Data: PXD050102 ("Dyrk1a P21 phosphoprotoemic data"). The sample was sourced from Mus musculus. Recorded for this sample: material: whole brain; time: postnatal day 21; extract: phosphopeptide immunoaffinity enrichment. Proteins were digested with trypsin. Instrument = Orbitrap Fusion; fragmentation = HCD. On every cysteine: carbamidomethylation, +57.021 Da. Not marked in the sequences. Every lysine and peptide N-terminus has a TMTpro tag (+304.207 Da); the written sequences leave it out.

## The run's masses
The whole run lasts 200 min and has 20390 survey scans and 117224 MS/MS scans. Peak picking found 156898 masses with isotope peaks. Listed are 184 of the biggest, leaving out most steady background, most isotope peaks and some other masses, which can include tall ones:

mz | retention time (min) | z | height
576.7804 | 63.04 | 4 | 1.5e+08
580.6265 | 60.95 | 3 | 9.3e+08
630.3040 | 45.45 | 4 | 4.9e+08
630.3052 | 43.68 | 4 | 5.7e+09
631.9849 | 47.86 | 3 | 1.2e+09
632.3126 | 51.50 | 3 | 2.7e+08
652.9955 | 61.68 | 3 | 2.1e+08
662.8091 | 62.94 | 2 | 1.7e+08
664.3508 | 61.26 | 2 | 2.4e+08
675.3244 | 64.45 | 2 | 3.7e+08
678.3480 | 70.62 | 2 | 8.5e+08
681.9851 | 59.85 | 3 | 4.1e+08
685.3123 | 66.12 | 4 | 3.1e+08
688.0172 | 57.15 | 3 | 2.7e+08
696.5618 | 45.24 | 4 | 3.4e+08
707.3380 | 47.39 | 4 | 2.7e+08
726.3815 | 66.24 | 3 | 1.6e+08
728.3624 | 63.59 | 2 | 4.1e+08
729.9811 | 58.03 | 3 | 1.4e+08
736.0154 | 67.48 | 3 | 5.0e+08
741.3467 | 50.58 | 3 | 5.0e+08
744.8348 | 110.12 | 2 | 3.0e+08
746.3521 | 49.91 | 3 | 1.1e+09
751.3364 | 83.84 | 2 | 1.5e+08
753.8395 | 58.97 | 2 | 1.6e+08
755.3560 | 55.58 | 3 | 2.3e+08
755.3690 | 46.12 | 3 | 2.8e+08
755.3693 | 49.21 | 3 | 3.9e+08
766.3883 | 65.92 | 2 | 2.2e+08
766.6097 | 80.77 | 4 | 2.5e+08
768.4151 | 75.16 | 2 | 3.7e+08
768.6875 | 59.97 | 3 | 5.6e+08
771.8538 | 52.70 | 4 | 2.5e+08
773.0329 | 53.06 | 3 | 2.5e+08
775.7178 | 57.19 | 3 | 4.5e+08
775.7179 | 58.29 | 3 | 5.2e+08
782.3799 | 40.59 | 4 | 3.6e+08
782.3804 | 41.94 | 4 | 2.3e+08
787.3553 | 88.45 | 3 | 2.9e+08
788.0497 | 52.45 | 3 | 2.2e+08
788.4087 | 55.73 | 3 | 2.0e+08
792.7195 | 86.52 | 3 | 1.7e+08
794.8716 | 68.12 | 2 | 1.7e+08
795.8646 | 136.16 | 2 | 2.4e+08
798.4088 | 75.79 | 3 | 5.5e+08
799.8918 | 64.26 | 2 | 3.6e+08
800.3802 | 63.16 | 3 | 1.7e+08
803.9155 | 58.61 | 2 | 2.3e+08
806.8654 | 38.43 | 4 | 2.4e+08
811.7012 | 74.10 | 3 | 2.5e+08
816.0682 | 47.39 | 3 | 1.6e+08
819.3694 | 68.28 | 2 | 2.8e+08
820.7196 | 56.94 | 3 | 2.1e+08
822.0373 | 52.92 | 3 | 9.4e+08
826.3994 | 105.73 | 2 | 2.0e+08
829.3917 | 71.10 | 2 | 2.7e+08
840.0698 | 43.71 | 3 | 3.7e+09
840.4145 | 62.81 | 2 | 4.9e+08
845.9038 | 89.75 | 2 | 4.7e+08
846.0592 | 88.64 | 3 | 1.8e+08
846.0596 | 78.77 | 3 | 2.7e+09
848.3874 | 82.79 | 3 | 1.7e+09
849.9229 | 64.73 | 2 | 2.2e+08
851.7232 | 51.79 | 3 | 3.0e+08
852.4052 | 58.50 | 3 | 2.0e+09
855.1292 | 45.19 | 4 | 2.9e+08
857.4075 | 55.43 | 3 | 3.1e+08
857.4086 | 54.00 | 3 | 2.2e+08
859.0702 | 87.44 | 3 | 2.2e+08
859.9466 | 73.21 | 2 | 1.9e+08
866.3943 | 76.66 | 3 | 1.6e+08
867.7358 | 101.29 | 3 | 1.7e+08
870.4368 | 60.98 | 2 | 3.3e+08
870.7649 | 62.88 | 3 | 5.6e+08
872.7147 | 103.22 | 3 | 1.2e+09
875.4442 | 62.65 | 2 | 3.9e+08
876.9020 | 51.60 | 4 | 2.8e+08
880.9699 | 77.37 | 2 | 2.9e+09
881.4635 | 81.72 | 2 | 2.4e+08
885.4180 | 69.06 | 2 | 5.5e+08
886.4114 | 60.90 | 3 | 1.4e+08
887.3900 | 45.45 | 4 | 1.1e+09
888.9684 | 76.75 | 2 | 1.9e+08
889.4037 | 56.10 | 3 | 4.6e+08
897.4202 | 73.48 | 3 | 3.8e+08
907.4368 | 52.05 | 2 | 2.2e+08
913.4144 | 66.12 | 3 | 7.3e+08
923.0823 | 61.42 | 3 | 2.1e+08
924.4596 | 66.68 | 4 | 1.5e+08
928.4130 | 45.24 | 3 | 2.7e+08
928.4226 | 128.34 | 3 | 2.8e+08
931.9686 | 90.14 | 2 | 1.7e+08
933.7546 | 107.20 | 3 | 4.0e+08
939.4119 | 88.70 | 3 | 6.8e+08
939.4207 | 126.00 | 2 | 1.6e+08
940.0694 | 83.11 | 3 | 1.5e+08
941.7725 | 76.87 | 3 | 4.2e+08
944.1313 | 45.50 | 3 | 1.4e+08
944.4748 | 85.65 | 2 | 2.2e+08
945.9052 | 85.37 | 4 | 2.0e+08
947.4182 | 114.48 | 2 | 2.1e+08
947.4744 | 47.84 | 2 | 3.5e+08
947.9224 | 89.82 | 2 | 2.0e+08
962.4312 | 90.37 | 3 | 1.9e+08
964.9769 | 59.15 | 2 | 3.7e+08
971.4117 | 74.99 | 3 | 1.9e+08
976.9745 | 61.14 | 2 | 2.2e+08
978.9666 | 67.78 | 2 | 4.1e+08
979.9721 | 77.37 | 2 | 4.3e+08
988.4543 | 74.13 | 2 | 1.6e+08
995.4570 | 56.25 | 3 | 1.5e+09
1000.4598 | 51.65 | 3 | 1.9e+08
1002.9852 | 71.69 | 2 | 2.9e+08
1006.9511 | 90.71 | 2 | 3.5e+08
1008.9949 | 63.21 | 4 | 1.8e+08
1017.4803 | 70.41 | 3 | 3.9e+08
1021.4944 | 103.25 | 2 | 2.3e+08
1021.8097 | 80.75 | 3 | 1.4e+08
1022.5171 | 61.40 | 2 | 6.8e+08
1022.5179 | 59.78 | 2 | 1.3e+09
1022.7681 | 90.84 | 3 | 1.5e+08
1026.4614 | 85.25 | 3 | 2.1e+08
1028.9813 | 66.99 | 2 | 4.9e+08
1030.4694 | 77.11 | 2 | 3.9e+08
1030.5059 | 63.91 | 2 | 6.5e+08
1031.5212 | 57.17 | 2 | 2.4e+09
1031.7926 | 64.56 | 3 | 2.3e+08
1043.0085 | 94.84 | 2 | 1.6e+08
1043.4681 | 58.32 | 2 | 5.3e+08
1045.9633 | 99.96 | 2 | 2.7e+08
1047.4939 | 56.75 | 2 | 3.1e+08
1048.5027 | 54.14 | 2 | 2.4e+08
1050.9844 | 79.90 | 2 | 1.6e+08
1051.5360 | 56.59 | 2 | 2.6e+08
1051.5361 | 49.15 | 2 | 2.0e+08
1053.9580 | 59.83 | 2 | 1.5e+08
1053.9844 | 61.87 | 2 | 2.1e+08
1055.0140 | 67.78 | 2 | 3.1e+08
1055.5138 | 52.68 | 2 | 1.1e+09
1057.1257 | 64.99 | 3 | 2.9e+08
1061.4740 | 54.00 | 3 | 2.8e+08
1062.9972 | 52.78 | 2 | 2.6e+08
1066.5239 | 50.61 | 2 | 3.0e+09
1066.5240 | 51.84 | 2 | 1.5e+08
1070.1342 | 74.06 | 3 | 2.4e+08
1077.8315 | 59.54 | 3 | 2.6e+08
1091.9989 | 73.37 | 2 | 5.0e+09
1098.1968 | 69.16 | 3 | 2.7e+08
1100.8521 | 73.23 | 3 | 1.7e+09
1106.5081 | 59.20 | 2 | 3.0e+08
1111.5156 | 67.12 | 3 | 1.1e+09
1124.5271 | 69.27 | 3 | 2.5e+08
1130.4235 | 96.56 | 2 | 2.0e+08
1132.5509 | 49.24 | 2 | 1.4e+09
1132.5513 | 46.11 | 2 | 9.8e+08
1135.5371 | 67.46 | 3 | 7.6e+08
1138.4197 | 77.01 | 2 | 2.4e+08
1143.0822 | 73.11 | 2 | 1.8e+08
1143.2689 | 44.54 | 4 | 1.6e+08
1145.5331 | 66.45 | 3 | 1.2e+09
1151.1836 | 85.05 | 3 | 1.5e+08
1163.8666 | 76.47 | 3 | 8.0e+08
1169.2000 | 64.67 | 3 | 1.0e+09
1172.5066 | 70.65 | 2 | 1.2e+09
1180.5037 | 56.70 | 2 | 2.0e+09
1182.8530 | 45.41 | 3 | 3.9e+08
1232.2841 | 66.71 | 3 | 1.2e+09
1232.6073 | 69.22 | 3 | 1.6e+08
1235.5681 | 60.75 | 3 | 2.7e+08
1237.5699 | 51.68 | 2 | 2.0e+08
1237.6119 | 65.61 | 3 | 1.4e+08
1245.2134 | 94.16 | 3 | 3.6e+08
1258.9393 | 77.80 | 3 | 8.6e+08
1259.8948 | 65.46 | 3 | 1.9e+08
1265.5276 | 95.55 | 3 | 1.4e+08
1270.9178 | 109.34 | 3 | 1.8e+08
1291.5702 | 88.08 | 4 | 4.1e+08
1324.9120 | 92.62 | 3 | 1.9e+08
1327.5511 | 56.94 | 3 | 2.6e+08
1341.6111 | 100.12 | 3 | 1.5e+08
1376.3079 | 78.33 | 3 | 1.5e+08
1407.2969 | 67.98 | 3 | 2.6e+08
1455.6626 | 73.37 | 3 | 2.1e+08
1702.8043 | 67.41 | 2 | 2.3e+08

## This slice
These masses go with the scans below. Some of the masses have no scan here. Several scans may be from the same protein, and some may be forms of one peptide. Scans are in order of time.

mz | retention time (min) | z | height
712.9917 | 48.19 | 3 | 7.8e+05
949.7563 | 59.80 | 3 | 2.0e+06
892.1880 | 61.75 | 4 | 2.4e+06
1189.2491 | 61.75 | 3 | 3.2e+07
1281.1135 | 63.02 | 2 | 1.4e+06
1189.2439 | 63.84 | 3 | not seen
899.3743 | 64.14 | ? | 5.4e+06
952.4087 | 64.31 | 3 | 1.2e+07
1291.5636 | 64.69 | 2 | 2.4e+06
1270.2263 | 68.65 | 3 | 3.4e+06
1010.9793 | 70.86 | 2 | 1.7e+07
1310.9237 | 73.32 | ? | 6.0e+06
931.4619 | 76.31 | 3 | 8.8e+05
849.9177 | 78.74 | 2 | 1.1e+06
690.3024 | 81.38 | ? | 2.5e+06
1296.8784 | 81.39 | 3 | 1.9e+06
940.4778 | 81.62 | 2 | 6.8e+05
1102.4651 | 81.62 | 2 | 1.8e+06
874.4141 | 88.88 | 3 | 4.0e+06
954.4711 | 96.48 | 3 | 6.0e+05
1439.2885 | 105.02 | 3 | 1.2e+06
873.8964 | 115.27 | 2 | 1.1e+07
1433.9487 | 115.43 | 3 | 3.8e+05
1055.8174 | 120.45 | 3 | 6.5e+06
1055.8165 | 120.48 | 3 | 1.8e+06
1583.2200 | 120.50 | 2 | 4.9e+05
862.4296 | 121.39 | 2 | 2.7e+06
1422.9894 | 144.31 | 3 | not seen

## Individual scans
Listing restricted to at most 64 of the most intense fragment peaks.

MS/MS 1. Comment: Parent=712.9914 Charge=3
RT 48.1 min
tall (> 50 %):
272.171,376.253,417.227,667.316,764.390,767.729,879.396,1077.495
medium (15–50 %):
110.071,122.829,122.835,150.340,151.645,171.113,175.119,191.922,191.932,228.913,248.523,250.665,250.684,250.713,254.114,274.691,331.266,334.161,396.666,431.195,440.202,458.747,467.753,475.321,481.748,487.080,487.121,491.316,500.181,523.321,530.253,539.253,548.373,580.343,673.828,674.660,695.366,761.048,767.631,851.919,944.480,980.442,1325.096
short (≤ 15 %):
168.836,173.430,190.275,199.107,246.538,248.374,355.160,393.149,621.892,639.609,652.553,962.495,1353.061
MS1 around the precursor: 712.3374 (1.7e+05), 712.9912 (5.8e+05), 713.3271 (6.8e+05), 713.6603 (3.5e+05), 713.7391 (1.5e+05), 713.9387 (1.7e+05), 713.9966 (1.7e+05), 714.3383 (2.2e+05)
Peak annotations: 110.071 imm. H, 171.113 internal PT-CO, 175.119 y1+, 199.107 internal PT, 272.171 y2+, 334.161 y5++, 376.253 b1+, 431.195 y7-H2O++, 440.202 y7++, 487.121 internal FGDS[+79.9663], 523.321 b2+, 530.253 y4+, 539.253 y9++, 580.343 b3+, 667.316 y5+, 695.366 b4+, 764.390 b5-H3PO4+, 879.396 y7+, 962.495 b7-H3PO4+, 980.442 y8+, 1077.495 y9+
Putative peptide: AFGDS[+79.9663]PTPTPDHEEPR 0.95

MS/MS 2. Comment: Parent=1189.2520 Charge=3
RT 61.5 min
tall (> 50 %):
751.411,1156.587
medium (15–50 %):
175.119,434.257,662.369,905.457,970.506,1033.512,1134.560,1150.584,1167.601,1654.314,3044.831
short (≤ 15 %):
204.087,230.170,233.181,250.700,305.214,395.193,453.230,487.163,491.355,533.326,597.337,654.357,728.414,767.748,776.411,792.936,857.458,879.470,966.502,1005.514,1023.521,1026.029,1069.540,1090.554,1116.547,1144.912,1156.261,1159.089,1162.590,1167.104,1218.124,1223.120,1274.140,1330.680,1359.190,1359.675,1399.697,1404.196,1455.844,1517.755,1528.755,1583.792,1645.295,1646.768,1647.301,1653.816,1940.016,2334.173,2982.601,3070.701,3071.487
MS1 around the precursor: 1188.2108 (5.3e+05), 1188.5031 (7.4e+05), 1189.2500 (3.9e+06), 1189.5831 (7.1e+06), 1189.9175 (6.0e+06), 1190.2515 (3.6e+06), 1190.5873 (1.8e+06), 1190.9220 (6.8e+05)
Peak annotations: 175.119 y1+, 305.214 intact tag, 434.257 b1+, 533.326 b2+, 597.337 y5+, 654.357 y6+, 662.369 b3+, 728.414 y11++, 751.411 y7+, 776.411 b4+, 792.936 y12++, 857.458 y13++, 879.470 y8+, 905.457 b5+, 966.502 y9+, 970.506 y15++, 1005.514 y10-H2O+, 1023.521 y10+, 1026.029 y16-H2O++, 1033.512 b6+, 1069.540 y17-H3PO4++, 1116.547 b7-H2O+, 1134.560 b7+, 1156.587 prec-H3PO4+++, 1167.601 y19-H3PO4++, 1218.124 y20-H3PO4++, 1223.120 b16-H3PO4++, 1330.680 b9+, 1399.697 b10-H3PO4+, 1517.755 y25-H3PO4++, 1528.755 b11-H3PO4+, 1940.016 y15+, 2334.173 y19-H3PO4+
Putative peptide: EVENEQTPVS[+79.9663]EPEEEKGSQPGPPVER 0.99

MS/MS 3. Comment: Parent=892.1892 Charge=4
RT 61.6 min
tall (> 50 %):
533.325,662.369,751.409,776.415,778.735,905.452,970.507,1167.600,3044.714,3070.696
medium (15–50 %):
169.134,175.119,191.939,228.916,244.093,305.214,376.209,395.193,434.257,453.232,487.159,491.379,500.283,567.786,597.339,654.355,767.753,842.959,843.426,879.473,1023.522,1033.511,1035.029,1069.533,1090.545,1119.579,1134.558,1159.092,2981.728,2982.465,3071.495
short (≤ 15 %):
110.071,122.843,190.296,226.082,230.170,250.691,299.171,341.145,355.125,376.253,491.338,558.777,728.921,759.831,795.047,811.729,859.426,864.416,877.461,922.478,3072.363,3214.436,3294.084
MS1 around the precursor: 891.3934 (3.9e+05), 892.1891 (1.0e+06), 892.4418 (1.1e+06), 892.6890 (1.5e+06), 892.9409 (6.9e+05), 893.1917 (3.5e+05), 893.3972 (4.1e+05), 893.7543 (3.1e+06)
Same neutral mass as scan 2, at another charge and at about the same time. The peaks in common include that scan's b7+, y1+, y5+, y6+, y7+, y8+, y10+ and y15++.
Peak annotations: 175.119 y1+, 226.082 internal EN-H2O, 244.093 internal EN, 299.171 y5++, 305.214 intact tag, 376.209 y7++, 434.257 b1+, 500.283 y4+, 533.325 b2+, 597.339 y5+, 654.355 y6+, 662.369 b3+, 751.409 y7+, 776.415 b4+, 877.461 a5+, 879.473 y8+, 905.452 b5+, 970.507 y15++, 1023.522 y10+, 1033.511 b6+, 1035.029 y16++, 1069.533 y17-H3PO4++, 1134.558 b7+, 1167.600 y19-H3PO4++
Putative peptide: EVENEQTPVS[+79.9663]EPEEEKGSQPGPPVER 0.99

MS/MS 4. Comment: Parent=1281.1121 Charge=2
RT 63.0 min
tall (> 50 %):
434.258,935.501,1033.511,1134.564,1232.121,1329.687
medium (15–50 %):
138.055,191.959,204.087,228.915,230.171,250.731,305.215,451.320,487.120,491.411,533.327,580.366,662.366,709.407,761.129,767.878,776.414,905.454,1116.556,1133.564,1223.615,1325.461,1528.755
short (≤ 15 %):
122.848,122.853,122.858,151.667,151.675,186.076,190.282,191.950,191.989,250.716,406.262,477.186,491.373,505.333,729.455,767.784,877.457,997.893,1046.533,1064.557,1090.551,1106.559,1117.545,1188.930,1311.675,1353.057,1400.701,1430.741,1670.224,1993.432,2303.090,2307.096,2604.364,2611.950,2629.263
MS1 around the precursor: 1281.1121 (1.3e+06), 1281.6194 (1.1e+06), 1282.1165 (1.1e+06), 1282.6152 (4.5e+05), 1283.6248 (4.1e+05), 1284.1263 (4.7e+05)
Relative to scan 3, this peptide measures about 1004.52 Da lighter. Shared peaks include that scan's b1+, b2+, b3+, b4+, b5+, b6+ and b7+.
Peak annotations: 305.215 intact tag, 406.262 a1+, 434.258 b1+, 451.320 y1+, 505.333 a2+, 533.327 b2+, 580.366 y2+, 662.366 b3+, 709.407 y3+, 776.414 b4+, 877.457 a5+, 905.454 b5+, 935.501 y5+, 1033.511 b6+, 1046.533 y6-H2O+, 1064.557 y6+, 1116.556 b7-H2O+, 1117.545 b7-NH3+, 1133.564 y7-H3PO4+, 1134.564 b7+, 1232.121 prec-H3PO4++, 1329.687 y9-H3PO4+, 1430.741 y10-H3PO4+, 1528.755 b11-H3PO4+
Putative peptide: EVENEQTPVS[+79.9663]EPEEEK 0.99

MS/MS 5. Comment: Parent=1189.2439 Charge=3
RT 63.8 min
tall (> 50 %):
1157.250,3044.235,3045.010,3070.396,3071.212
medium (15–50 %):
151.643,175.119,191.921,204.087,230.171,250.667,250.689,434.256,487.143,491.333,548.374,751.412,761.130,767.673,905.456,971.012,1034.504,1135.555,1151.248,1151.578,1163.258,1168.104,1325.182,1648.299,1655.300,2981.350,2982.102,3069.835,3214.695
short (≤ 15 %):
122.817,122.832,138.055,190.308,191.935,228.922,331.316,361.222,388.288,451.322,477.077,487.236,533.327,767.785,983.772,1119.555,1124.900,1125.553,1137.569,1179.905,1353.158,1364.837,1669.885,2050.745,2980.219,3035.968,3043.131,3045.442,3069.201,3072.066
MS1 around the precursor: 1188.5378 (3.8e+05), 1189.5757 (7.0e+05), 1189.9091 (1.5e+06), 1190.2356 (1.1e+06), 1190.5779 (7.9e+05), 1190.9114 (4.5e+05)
Same neutral mass as scan 3, at another charge, but 2 min later. A modification may sit on another residue here, which would move the fragments between the two sites. Recurring here: scan 3's b1+, b2+, b5+, y1+ and y7+.
Peak annotations: 175.119 y1+, 434.256 b1+, 533.327 b2+, 751.412 y7+, 905.456 b5+
Putative peptide: EVENEQT[+79.9663]PVSEPEEEKGSQPGPPVER 0.55

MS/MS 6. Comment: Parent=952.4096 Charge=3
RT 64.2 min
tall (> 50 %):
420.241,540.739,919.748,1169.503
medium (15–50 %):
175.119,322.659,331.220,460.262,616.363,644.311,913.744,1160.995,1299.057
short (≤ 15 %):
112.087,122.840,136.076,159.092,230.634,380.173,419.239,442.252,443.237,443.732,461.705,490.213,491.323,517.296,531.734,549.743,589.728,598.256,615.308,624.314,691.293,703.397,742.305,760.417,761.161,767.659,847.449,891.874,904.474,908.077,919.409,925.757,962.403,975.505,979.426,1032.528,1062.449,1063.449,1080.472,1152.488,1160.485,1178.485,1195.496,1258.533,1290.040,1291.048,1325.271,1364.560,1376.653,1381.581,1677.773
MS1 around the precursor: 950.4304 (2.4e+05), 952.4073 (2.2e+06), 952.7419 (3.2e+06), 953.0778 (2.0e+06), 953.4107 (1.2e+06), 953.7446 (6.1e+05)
Peak annotations: 112.087 imm. R-NH3, 136.076 imm. Y, 159.092 imm. W, 175.119 y1+, 230.634 y3++, 322.659 y5-H3PO4++, 331.220 y2+, 380.173 y6-H3PO4++, 420.241 b1+, 442.252 y3-H2O+, 443.237 y3-NH3+, 460.262 y3+, 461.705 y7-H3PO4++, 490.213 y8-H3PO4++, 517.296 b2+, 540.739 y9-H3PO4++, 589.728 y9++, 598.256 y10-H3PO4++, 616.363 b3+, 644.311 y5-H3PO4+, 691.293 y11-H3PO4++, 703.397 b4+, 760.417 b5+, 847.449 b6+, 891.874 y15-H3PO4++, 904.474 b7+, 919.748 prec-H3PO4+++, 975.505 b8+, 979.426 y8-H3PO4+, 1032.528 b9+, 1080.472 y9-H3PO4+, 1169.503 y22-H3PO4++, 1195.496 y10-H3PO4+, 1376.653 b12+, 1381.581 y11-H3PO4+, 1677.773 b14+
Putative peptide: DPVSGSGAGNTEWDTGYDS[+79.9663]DERR 0.99

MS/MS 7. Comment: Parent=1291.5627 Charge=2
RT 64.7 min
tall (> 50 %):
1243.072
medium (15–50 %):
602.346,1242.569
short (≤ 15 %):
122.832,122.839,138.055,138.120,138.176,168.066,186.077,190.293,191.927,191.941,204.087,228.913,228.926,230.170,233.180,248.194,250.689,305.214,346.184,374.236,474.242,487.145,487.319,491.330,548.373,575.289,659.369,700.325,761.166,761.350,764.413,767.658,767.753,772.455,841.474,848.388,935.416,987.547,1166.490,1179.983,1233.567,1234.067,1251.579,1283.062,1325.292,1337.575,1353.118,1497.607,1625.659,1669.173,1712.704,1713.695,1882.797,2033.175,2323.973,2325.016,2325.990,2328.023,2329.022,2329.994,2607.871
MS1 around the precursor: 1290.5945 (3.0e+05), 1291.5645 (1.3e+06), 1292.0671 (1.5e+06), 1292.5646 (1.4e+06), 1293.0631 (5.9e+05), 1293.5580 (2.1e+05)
Peak annotations: 305.214 intact tag, 346.184 y4+, 474.242 y6+, 487.319 b2-H3PO4+, 575.289 y7+, 602.346 b3-H3PO4+, 659.369 b4-H3PO4+, 700.325 b3+, 761.350 y9+, 772.455 b5-H3PO4+, 848.388 y10+, 935.416 y11+, 987.547 b8-H3PO4+, 1242.569 prec-H3PO4++, 1243.072 prec-H3PO4++ M+1, 1283.062 prec-NH3++, 1337.575 y17+, 1497.607 y18+, 1625.659 y20+, 1712.704 y21+, 1713.695 y21+ M+1, 1882.797 y23+
Putative peptide: S[+79.9663]LDGLSGACGGGGSSSSGETGAGGGR 0.99

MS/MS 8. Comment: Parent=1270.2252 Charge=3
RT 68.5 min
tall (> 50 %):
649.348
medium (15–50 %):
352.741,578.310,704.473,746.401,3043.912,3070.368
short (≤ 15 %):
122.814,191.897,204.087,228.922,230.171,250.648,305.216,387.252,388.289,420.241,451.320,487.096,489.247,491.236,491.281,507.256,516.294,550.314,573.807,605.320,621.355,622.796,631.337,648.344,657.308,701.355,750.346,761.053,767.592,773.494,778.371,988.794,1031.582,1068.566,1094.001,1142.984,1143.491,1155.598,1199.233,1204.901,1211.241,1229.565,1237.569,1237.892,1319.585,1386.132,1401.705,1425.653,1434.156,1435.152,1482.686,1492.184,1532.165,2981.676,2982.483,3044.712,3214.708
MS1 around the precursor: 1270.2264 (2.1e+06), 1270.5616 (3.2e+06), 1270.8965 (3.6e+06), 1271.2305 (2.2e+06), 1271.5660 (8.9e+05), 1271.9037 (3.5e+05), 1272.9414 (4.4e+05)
Peak annotations: 305.216 intact tag, 352.741 y3++, 387.252 y4-H3PO4++, 420.241 b1+, 451.320 y1+, 507.256 internal PPPQS, 516.294 y6-H3PO4++, 550.314 a3+, 573.807 y7-H3PO4++, 578.310 b3+, 621.355 a4+, 622.796 y7++, 631.337 b4-H2O+, 649.348 b4+, 657.308 y8-H3PO4++, 704.473 y3+, 746.401 b5+, 750.346 y9-H3PO4++, 773.494 y4-H3PO4+, 1031.582 y6-H3PO4+, 1068.566 b8+, 1142.984 y17-H3PO4++, 1143.491 y17-H3PO4++ M+1, 1155.598 b9+, 1237.569 prec-H3PO4+++
Putative peptide: DGTAPPPQSPSSPGSGQDEDWS[+79.9663]DEES[+79.9663]PRK 0.99

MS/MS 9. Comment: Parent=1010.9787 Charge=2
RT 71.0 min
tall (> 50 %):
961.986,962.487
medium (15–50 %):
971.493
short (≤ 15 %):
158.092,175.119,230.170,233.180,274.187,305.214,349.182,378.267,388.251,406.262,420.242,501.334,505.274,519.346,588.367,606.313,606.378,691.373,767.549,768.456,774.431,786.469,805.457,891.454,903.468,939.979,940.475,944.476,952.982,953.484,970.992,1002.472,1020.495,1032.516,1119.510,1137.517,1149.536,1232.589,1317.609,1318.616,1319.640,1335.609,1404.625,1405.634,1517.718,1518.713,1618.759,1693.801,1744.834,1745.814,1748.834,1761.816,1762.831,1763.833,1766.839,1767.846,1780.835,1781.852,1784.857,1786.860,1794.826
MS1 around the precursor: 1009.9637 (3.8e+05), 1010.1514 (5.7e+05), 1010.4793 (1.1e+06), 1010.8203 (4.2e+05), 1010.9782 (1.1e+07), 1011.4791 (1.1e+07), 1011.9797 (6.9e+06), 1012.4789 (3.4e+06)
Peak annotations: 158.092 y1-NH3+, 175.119 y1+, 305.214 intact tag, 349.182 y3+, 378.267 a1+, 406.262 b1+, 501.334 b2-H2O+, 505.274 y5+, 519.346 b2+, 588.367 b3-H3PO4+, 691.373 y7+, 774.431 b5-H3PO4+, 891.454 y9+, 903.468 b6-H3PO4+, 961.986 prec-H3PO4++, 962.487 prec-H3PO4++ M+1, 1020.495 y10+, 1032.516 b7-H3PO4+, 1149.536 y11+, 1232.589 b9-H3PO4+, 1319.640 b10-H3PO4+, 1335.609 y13+, 1404.625 y14-H3PO4+, 1405.634 y14-H3PO4+ M+1, 1517.718 y15-H3PO4+, 1518.713 y15-H3PO4+ M+1
Putative peptide: TLS[+79.9663]GEEEAESVGVSSR 0.99

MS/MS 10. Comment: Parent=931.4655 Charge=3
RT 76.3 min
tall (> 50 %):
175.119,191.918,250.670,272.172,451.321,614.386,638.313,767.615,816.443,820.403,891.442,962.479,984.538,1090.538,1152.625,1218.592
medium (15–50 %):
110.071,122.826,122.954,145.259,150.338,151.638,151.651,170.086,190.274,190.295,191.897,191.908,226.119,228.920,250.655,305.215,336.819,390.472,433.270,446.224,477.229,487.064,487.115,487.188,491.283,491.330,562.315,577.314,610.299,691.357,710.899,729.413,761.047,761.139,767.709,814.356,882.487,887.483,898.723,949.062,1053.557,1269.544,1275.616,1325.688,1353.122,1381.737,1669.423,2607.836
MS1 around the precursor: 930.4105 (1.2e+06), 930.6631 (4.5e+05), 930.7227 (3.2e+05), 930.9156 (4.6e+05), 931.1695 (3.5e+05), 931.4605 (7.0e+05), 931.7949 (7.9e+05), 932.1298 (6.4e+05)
Peak annotations: 226.119 internal GPA, 305.215 intact tag, 433.270 b1+, 451.321 y1+, 562.315 b2+, 614.386 y2+, 691.357 b3+, 729.413 y3+, 816.443 y4+, 820.403 b4+, 887.483 y5+, 891.442 b5+, 962.479 b6+, 984.538 y6+, 1053.557 y7-H3PO4+, 1090.538 b7+, 1152.625 y8-H3PO4+, 1218.592 b8+, 1275.616 b9+
Putative peptide: QEEEAAQQGPAVVS[+79.9663]PASDYK 0.99

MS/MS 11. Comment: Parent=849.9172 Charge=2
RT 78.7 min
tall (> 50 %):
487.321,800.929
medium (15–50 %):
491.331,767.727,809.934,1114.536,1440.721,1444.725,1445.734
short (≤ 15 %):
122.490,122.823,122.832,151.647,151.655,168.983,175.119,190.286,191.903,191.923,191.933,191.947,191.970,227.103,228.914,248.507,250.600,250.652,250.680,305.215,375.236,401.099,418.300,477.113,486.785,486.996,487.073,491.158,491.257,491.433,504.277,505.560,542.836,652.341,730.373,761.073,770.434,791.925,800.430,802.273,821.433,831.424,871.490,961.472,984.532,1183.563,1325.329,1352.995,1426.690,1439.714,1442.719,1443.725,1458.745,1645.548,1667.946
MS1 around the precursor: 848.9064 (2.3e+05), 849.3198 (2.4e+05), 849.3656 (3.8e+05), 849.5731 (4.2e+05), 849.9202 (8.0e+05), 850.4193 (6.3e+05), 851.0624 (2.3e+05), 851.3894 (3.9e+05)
Peak annotations: 175.119 y1+, 305.215 intact tag, 375.236 y3+, 418.300 b1+, 487.321 b2-H3PO4+, 504.277 y4+, 730.373 y6+, 770.434 b5-H3PO4+, 800.929 prec-H3PO4++, 831.424 y7+, 871.490 b6-H3PO4+, 1114.536 y10+, 1183.563 y11-H3PO4+
Putative peptide: LS[+79.9663]PGETPEESLR 0.99

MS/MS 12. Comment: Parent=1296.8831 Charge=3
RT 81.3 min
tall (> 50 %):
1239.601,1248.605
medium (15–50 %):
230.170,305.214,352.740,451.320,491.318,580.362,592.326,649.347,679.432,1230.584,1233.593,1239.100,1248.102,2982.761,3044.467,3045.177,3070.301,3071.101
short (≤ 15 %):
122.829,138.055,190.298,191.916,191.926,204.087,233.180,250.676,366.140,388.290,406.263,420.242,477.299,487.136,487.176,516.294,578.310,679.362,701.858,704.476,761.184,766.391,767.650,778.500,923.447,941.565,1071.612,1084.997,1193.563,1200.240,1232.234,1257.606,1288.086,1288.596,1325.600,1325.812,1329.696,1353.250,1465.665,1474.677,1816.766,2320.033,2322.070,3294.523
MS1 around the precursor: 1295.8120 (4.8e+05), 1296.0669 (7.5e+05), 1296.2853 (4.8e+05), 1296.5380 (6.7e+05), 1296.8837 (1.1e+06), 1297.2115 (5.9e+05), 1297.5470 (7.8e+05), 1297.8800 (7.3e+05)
Peak annotations: 305.214 intact tag, 352.740 y3++, 420.242 b1+, 451.320 y1+, 516.294 y6-H3PO4++, 578.310 b3+, 649.347 b4+, 704.476 y3+
Putative peptide: DGTAPPPQS[+79.9663]PSS[+79.9663]PGSGQDEDWSDEES[+79.9663]PRK 0.15 or DGTAPPPQS[+79.9663]PSSPGSGQDEDWS[+79.9663]DEES[+79.9663]PRK 0.10 or DGTAPPPQS[+79.9663]PS[+79.9663]SPGSGQDEDWSDEES[+79.9663]PRK 0.05 or DGTAPPPQS[+79.9663]PSSPGS[+79.9663]GQDEDWSDEES[+79.9663]PRK 0.05
The fragments leave the site open.

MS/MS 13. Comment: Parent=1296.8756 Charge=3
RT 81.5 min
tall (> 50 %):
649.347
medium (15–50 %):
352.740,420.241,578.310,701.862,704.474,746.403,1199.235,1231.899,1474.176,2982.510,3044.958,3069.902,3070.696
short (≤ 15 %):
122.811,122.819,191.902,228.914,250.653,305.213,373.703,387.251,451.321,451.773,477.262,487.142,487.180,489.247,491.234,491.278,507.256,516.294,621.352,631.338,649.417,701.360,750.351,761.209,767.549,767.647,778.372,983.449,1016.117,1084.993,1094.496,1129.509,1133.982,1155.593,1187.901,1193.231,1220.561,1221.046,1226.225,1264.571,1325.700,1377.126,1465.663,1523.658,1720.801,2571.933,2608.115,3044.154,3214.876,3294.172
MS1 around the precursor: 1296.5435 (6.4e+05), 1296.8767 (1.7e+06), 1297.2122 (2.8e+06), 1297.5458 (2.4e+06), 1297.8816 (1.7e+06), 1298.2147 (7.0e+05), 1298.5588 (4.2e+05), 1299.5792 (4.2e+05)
Peak annotations: 305.213 intact tag, 352.740 y3++, 387.251 y4-H3PO4++, 420.241 b1+, 451.321 y1+, 451.773 y5-H3PO4++, 477.262 b2+, 507.256 internal PPPQS, 516.294 y6-H3PO4++, 578.310 b3+, 621.352 a4+, 631.338 b4-H2O+, 649.347 b4+, 704.474 y3+, 746.403 b5+, 750.351 y9-H3PO4++, 1155.593 b9+
Putative peptide: DGTAPPPQSPSS[+79.9663]PGSGQDEDWS[+79.9663]DEES[+79.9663]PRK 0.45 or DGTAPPPQSPS[+79.9663]SPGSGQDEDWS[+79.9663]DEES[+79.9663]PRK 0.15 or DGTAPPPQSPSSPGS[+79.9663]GQDEDWS[+79.9663]DEES[+79.9663]PRK 0.15 or DGTAPPPQS[+79.9663]PSSPGSGQDEDWS[+79.9663]DEES[+79.9663]PRK 0.05
The fragments leave the site open.

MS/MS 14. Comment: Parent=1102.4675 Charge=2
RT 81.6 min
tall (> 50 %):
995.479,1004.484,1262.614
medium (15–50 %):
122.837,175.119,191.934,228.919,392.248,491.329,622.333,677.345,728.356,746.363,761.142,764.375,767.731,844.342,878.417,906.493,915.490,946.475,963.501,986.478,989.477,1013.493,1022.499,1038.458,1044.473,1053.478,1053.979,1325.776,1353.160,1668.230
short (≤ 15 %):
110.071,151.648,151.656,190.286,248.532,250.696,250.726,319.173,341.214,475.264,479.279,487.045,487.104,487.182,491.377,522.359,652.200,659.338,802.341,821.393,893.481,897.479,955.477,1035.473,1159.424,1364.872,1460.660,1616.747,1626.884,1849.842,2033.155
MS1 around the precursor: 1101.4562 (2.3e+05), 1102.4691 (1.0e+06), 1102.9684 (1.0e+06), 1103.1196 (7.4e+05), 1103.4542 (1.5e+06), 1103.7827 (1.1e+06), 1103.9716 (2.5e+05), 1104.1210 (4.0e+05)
Peak annotations: 175.119 y1+, 392.248 b1+, 475.264 y4+, 479.279 b2+, 622.333 y5+, 677.345 b4-H3PO4+, 844.342 b5-H3PO4+, 946.475 y8-NH3+, 963.501 y8+, 1053.478 prec-H3PO4++, 1053.979 prec-H3PO4++ M+1, 1262.614 y11+
Putative peptide: SSS[+79.9663]ES[+79.9663]PSDNQVFQATR 0.95

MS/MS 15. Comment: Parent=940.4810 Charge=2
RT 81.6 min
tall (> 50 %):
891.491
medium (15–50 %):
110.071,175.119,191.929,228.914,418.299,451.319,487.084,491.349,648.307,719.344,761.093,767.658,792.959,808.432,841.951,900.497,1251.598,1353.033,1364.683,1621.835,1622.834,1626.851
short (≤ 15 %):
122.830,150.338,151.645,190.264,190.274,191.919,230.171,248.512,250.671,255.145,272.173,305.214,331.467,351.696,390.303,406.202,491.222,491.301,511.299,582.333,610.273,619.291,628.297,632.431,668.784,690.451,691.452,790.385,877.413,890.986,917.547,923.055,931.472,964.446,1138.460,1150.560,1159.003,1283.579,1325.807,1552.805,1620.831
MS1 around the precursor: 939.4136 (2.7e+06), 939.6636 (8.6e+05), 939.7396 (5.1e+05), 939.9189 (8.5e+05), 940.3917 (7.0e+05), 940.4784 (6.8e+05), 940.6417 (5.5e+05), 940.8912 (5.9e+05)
Peak annotations: 175.119 y1+, 255.145 y2-NH3+, 272.173 y2+, 305.214 intact tag, 390.303 a1+, 418.299 b1+, 511.299 y5+, 582.333 y6+, 632.431 b3+, 808.432 y8+, 891.491 prec-H3PO4++, 931.472 prec-H2O++, 1150.560 y12-H3PO4+, 1251.598 y13-H3PO4+, 1364.683 y14-H3PO4+
Putative peptide: ILTGS[+79.9663]SEPEAAPAPR 0.50 or ILTGSS[+79.9663]EPEAAPAPR 0.45
The fragments leave the site open.

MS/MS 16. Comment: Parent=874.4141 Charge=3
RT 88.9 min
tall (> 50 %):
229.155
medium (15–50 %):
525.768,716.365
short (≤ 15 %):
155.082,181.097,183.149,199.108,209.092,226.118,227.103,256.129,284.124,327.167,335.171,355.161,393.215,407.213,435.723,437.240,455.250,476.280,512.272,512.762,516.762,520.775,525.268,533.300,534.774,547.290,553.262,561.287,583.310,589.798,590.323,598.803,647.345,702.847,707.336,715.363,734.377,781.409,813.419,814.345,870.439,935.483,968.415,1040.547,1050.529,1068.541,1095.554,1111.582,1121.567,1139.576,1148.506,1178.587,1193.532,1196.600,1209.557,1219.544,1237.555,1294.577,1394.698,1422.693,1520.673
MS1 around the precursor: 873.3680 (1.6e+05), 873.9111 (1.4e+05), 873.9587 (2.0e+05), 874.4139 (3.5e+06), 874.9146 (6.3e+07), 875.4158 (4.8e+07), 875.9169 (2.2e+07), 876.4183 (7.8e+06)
Peak annotations: 512.762 y8++, 589.798 y10-H2O++, 598.803 y10++, 1095.554 y9+, 1178.587 y10-H2O+, 1196.600 y10+, 1209.557 b7+
Putative peptide: DFY[+79.9663]QATVSETATNLT[+79.9663]QVLR 0.30 or DFY[+79.9663]QATVSETAT[+79.9663]NLTQVLR 0.10 or QRDLYRPLSSDDLDS[+79.9663]VGDSV 0.10 or DFYQAT[+79.9663]VSETATNLT[+79.9663]QVLR 0.10

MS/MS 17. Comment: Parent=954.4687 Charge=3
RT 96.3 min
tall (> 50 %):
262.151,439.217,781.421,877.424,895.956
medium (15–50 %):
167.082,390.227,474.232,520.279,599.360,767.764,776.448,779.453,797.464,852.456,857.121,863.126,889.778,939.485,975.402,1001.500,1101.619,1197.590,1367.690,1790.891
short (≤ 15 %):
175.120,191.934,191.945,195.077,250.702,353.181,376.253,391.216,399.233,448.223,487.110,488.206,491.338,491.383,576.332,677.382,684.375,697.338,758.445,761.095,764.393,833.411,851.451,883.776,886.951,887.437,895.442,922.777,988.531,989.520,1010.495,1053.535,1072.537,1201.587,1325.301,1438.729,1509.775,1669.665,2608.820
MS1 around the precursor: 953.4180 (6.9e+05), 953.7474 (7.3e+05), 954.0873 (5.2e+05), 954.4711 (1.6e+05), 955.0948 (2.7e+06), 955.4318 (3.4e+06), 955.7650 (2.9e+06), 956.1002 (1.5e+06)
Peak annotations: 175.120 y1+, 376.253 b1+, 576.332 b3+, 677.382 b4+, 758.445 b5-H2O+, 776.448 b5+, 833.411 y8+, 887.437 y9-NH3+, 988.531 b7+, 1001.500 y10+, 1072.537 y11+, 1101.619 b8+, 1201.587 y12+
Putative peptide: AAETVPDLPS[+79.9663]PPTEAPAPASNTSTR 0.80 or AAETVPDLPSPPT[+79.9663]EAPAPASNTSTR 0.10
The fragments leave the site open.

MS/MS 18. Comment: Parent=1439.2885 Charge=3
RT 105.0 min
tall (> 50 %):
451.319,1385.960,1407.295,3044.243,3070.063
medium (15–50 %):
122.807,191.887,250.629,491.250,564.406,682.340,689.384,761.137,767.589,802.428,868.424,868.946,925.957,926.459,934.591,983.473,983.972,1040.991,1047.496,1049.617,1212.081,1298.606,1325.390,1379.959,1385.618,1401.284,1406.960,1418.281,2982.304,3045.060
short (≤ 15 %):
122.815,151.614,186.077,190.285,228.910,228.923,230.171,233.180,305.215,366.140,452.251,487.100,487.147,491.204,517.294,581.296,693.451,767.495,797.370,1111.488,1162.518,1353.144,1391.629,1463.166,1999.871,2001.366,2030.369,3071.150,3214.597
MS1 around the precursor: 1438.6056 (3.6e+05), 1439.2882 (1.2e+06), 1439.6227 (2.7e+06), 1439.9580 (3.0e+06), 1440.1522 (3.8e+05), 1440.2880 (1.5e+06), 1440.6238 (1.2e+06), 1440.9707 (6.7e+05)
Peak annotations: 305.215 intact tag, 451.319 y1+, 452.251 b1+, 517.294 b2-CH4SO+, 564.406 y2+, 581.296 b2+, 689.384 y9++, 693.451 y3+, 797.370 b4+, 802.428 y11-H2O++, 925.957 y13++, 926.459 y13++ M+1, 934.591 y5+, 983.473 y14++, 983.972 y14++ M+1, 1040.991 y15++, 1047.496 b8-CH4SO+, 1049.617 y6+, 1111.488 b8+, 1162.518 b9-CH4SO+, 1353.144 y21-H2O++
Putative peptide: M[+15.9949]ESEAGADDS[+79.9663]AEEGDLLDDDDNEDRGDDQLELK 0.90

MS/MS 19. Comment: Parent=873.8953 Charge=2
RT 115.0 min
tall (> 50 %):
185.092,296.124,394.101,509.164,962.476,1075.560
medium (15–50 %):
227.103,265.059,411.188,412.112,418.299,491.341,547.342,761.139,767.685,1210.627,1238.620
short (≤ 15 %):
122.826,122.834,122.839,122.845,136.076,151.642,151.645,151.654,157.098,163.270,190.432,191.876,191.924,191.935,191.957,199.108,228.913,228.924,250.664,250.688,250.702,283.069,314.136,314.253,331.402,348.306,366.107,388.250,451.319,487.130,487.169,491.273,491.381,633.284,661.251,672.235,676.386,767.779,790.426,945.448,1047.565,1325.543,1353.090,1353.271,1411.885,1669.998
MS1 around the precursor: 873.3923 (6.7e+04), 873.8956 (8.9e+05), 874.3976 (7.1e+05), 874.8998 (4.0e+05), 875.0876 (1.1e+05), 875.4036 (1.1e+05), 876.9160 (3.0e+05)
Peak annotations: 136.076 imm. Y, 185.092 y2-H3PO4+, 199.108 internal PE-CO, 227.103 internal PE, 265.059 y2-H2O+, 283.069 y2+, 314.136 y3-H3PO4+, 394.101 y3-H2O+, 411.188 y4-H3PO4+, 412.112 y3+, 418.299 b1+, 509.164 y4+, 547.342 b2+, 676.386 b3+, 790.426 b4+, 945.448 b6-NH3+, 962.476 b6+, 1047.565 a7+, 1075.560 b7+, 1210.627 a8+, 1238.620 b8+
Putative peptide: LEENGDLYPES[+79.9663]P 0.99

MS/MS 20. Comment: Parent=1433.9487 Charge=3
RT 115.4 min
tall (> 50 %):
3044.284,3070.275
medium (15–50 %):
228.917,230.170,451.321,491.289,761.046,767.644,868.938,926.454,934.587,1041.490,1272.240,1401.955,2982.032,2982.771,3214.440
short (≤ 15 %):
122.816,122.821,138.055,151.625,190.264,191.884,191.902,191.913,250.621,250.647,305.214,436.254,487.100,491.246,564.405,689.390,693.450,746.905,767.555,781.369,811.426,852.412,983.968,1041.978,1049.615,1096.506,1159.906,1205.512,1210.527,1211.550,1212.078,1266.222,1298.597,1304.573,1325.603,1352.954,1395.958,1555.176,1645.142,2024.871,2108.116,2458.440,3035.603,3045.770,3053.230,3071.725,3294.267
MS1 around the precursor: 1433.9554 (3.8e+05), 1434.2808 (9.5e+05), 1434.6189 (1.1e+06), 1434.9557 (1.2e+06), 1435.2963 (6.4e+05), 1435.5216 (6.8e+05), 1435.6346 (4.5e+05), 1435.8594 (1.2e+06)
Relative to scan 18, the neutral mass is about 16.02 Da lighter. Recurring here: scan 18's y1+, y2+, y3+, y5+, y6+ and y9++. Moved by the same mass: that scan's b4+ to 781.369.
Peak annotations: 305.214 intact tag, 436.254 b1+, 451.321 y1+, 564.405 y2+, 689.390 y9++, 693.450 y3+, 746.905 y10++, 781.369 b4+, 811.426 y11++, 852.412 b5+, 934.587 y5+, 1049.615 y6+, 1210.527 b9+
Putative peptide: MESEAGADDS[+79.9663]AEEGDLLDDDDNEDRGDDQLELK 0.90

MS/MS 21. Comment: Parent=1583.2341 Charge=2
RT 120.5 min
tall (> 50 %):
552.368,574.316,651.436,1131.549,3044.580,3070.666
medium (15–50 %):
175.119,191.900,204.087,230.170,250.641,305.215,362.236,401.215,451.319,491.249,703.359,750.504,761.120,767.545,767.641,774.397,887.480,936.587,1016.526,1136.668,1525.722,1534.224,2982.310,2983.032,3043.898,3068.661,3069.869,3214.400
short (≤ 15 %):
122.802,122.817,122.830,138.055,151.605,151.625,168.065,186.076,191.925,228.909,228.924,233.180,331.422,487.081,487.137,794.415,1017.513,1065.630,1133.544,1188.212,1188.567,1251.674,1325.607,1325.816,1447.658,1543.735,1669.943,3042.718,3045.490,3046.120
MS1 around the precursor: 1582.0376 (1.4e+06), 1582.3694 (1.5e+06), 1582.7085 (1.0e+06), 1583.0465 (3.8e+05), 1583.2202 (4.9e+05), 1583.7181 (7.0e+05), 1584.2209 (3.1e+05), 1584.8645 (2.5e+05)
Peak annotations: 305.215 intact tag, 362.236 b1+, 451.319 y1+, 552.368 y2+, 574.316 b3+, 651.436 y3+, 703.359 b4+, 750.504 y4+, 774.397 b5+, 887.480 b6+, 936.587 y5+, 1016.526 b7+, 1065.630 y6+, 1131.549 b8+, 1136.668 y7+, 1188.567 b9+, 1534.224 prec-H3PO4++
Putative peptide: GPDEAIEDGEEGS[+79.9663]EDDAEWVVTK 0.90

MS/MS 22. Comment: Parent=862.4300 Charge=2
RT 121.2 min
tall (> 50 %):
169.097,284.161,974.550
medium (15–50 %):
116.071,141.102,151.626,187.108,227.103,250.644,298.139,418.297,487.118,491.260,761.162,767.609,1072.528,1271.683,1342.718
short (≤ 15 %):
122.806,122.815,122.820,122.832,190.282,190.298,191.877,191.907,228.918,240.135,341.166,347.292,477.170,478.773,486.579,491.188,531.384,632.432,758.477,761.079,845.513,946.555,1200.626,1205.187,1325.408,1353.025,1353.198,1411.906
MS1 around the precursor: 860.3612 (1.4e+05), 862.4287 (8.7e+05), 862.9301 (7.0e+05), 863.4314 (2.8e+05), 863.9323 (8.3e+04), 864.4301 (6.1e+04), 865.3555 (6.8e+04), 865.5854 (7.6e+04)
Peak annotations: 116.071 y1+, 169.097 y2-H2O+, 187.108 y2+, 240.135 internal AAP, 284.161 y3+, 298.139 internal PEA, 418.297 b1+, 531.384 b2+, 632.432 b3+, 758.477 b5-H2O+, 845.513 b6-H3PO4+, 974.550 b7-H3PO4+, 1072.528 b7+, 1271.683 b10-H3PO4+, 1342.718 b11-H3PO4+
Putative peptide: ILTGSS[+79.9663]EPEAAPAP 0.50 or ILTGS[+79.9663]SEPEAAPAP 0.50
The fragments leave the site open.

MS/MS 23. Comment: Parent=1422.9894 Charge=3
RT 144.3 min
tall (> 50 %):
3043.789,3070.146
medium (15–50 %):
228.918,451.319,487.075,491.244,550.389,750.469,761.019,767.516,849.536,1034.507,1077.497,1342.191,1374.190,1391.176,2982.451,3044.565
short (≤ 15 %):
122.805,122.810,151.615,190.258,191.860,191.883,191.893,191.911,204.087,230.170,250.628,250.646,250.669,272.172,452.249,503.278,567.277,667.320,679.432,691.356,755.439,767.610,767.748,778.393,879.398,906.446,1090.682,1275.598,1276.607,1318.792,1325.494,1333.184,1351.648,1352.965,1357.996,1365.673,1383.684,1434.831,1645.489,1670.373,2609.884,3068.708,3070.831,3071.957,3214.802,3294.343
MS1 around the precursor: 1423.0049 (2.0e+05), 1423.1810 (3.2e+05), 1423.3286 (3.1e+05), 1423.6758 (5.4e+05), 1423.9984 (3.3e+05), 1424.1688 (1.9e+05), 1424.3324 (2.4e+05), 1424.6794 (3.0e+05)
Peak annotations: 272.172 y2+, 667.320 y5+, 691.356 b3+, 778.393 b4+, 879.398 y7+, 906.446 b5+, 1034.507 b6+, 1077.497 y9+, 1275.598 y11+, 1276.607 y11+ M+1
Putative peptide: QEESQQPLT[+79.9663]DLSPAGVTVLGAFGDS[+79.9663]PTPTPDHEEPR 0.35 or QEESQQPLTDLS[+79.9663]PAGVTVLGAFGDS[+79.9663]PTPTPDHEEPR 0.25 or QEESQQPLT[+79.9663]DLS[+79.9663]PAGVTVLGAFGDSPTPTPDHEEPR 0.15
The fragments leave the site open.

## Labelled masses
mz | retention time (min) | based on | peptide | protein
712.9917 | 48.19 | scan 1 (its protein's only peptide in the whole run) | AFGDS[+79.9663]PTPTPDHEEPR | Pianp (rests on one peptide)
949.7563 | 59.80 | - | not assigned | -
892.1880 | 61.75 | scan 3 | EVENEQTPVS[+79.9663]EPEEEKGSQPGPPVER | Epb41l2
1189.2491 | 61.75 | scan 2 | EVENEQTPVS[+79.9663]EPEEEKGSQPGPPVER | Epb41l2
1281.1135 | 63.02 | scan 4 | EVENEQTPVS[+79.9663]EPEEEK | Epb41l2
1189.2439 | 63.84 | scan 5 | EVENEQT[+79.9663]PVSEPEEEKGSQPGPPVER (uncertain) | Epb41l2, if the peptide is right
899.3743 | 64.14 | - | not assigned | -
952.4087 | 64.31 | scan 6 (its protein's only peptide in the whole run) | DPVSGSGAGNTEWDTGYDS[+79.9663]DERR | Frs2 (rests on one peptide)
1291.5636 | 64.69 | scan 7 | S[+79.9663]LDGLSGACGGGGSSSSGETGAGGGR | Borcs6
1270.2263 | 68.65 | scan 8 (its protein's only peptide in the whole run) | DGTAPPPQSPSSPGSGQDEDWS[+79.9663]DEES[+79.9663]PRK | Pacsin3 (rests on one peptide)
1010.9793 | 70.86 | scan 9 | TLS[+79.9663]GEEEAESVGVSSR | Borcs6
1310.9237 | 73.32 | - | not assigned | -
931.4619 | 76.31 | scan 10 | QEEEAAQQGPAVVS[+79.9663]PASDYK | Spag7
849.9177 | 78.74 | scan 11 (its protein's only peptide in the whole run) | LS[+79.9663]PGETPEESLR | Ppp1r18 (rests on one peptide)
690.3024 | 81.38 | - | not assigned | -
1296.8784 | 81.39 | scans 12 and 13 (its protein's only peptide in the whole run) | DGTAPPPQSPSS[+79.9663]PGSGQDEDWS[+79.9663]DEES[+79.9663]PRK (only a guess) | Pacsin3, if the peptide is right (rests on one peptide)
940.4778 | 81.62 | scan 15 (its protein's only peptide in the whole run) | ILTGS[+79.9663]SEPEAAPAPR (site uncertain) | Pcsk1n (rests on one peptide)
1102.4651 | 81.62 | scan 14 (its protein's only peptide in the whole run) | SSS[+79.9663]ES[+79.9663]PSDNQVFQATR | UPF0500 protein C1orf216 homolog (Q8BP99) (rests on one peptide)
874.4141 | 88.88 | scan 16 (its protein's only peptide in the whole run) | DFY[+79.9663]QATVSETATNLT[+79.9663]QVLR (only a guess) | Fat4, if the peptide is right (rests on one peptide)
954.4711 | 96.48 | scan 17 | AAETVPDLPS[+79.9663]PPTEAPAPASNTSTR (site uncertain) | Tom1l2
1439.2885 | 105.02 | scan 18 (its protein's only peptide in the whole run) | M[+15.9949]ESEAGADDS[+79.9663]AEEGDLLDDDDNEDRGDDQLELK | Hnrnpc (rests on one peptide)
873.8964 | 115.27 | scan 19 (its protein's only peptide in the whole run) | LEENGDLYPES[+79.9663]P | Wdr41 (rests on one peptide)
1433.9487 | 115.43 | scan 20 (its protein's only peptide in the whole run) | MESEAGADDS[+79.9663]AEEGDLLDDDDNEDRGDDQLELK | Hnrnpc (rests on one peptide)
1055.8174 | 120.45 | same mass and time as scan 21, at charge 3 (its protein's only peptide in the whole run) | GPDEAIEDGEEGS[+79.9663]EDDAEWVVTK | Ehd2 (rests on one peptide)
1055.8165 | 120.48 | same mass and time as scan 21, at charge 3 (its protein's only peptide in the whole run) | GPDEAIEDGEEGS[+79.9663]EDDAEWVVTK | Ehd2 (rests on one peptide)
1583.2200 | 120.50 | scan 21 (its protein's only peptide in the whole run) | GPDEAIEDGEEGS[+79.9663]EDDAEWVVTK | Ehd2 (rests on one peptide)
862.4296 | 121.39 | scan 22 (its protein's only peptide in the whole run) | ILTGSS[+79.9663]EPEAAPAP (site uncertain) | Pcsk1n (rests on one peptide)
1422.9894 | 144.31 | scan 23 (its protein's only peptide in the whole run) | QEESQQPLT[+79.9663]DLSPAGVTVLGAFGDS[+79.9663]PTPTPDHEEPR (only a guess) | Pianp, if the peptide is right (rests on one peptide)

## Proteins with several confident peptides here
- Scans 2, 3 and 4: 2 peptides of Band 4.1-like protein 2 (Epb41l2, O70318). These scans cover residues 29-54 of its 988 residues. Scan 5 may belong here too.
- Scans 7 and 9: 2 peptides of BLOC-1-related complex subunit 6 (Borcs6, Q9D6W8). These scans cover residues 41-56 and 173-198 of its 360 residues.
- Scans 15 and 22: 2 peptides of ProSAAS (Pcsk1n, Q9QXV0). These scans cover residues 200-214 of its 258 residues.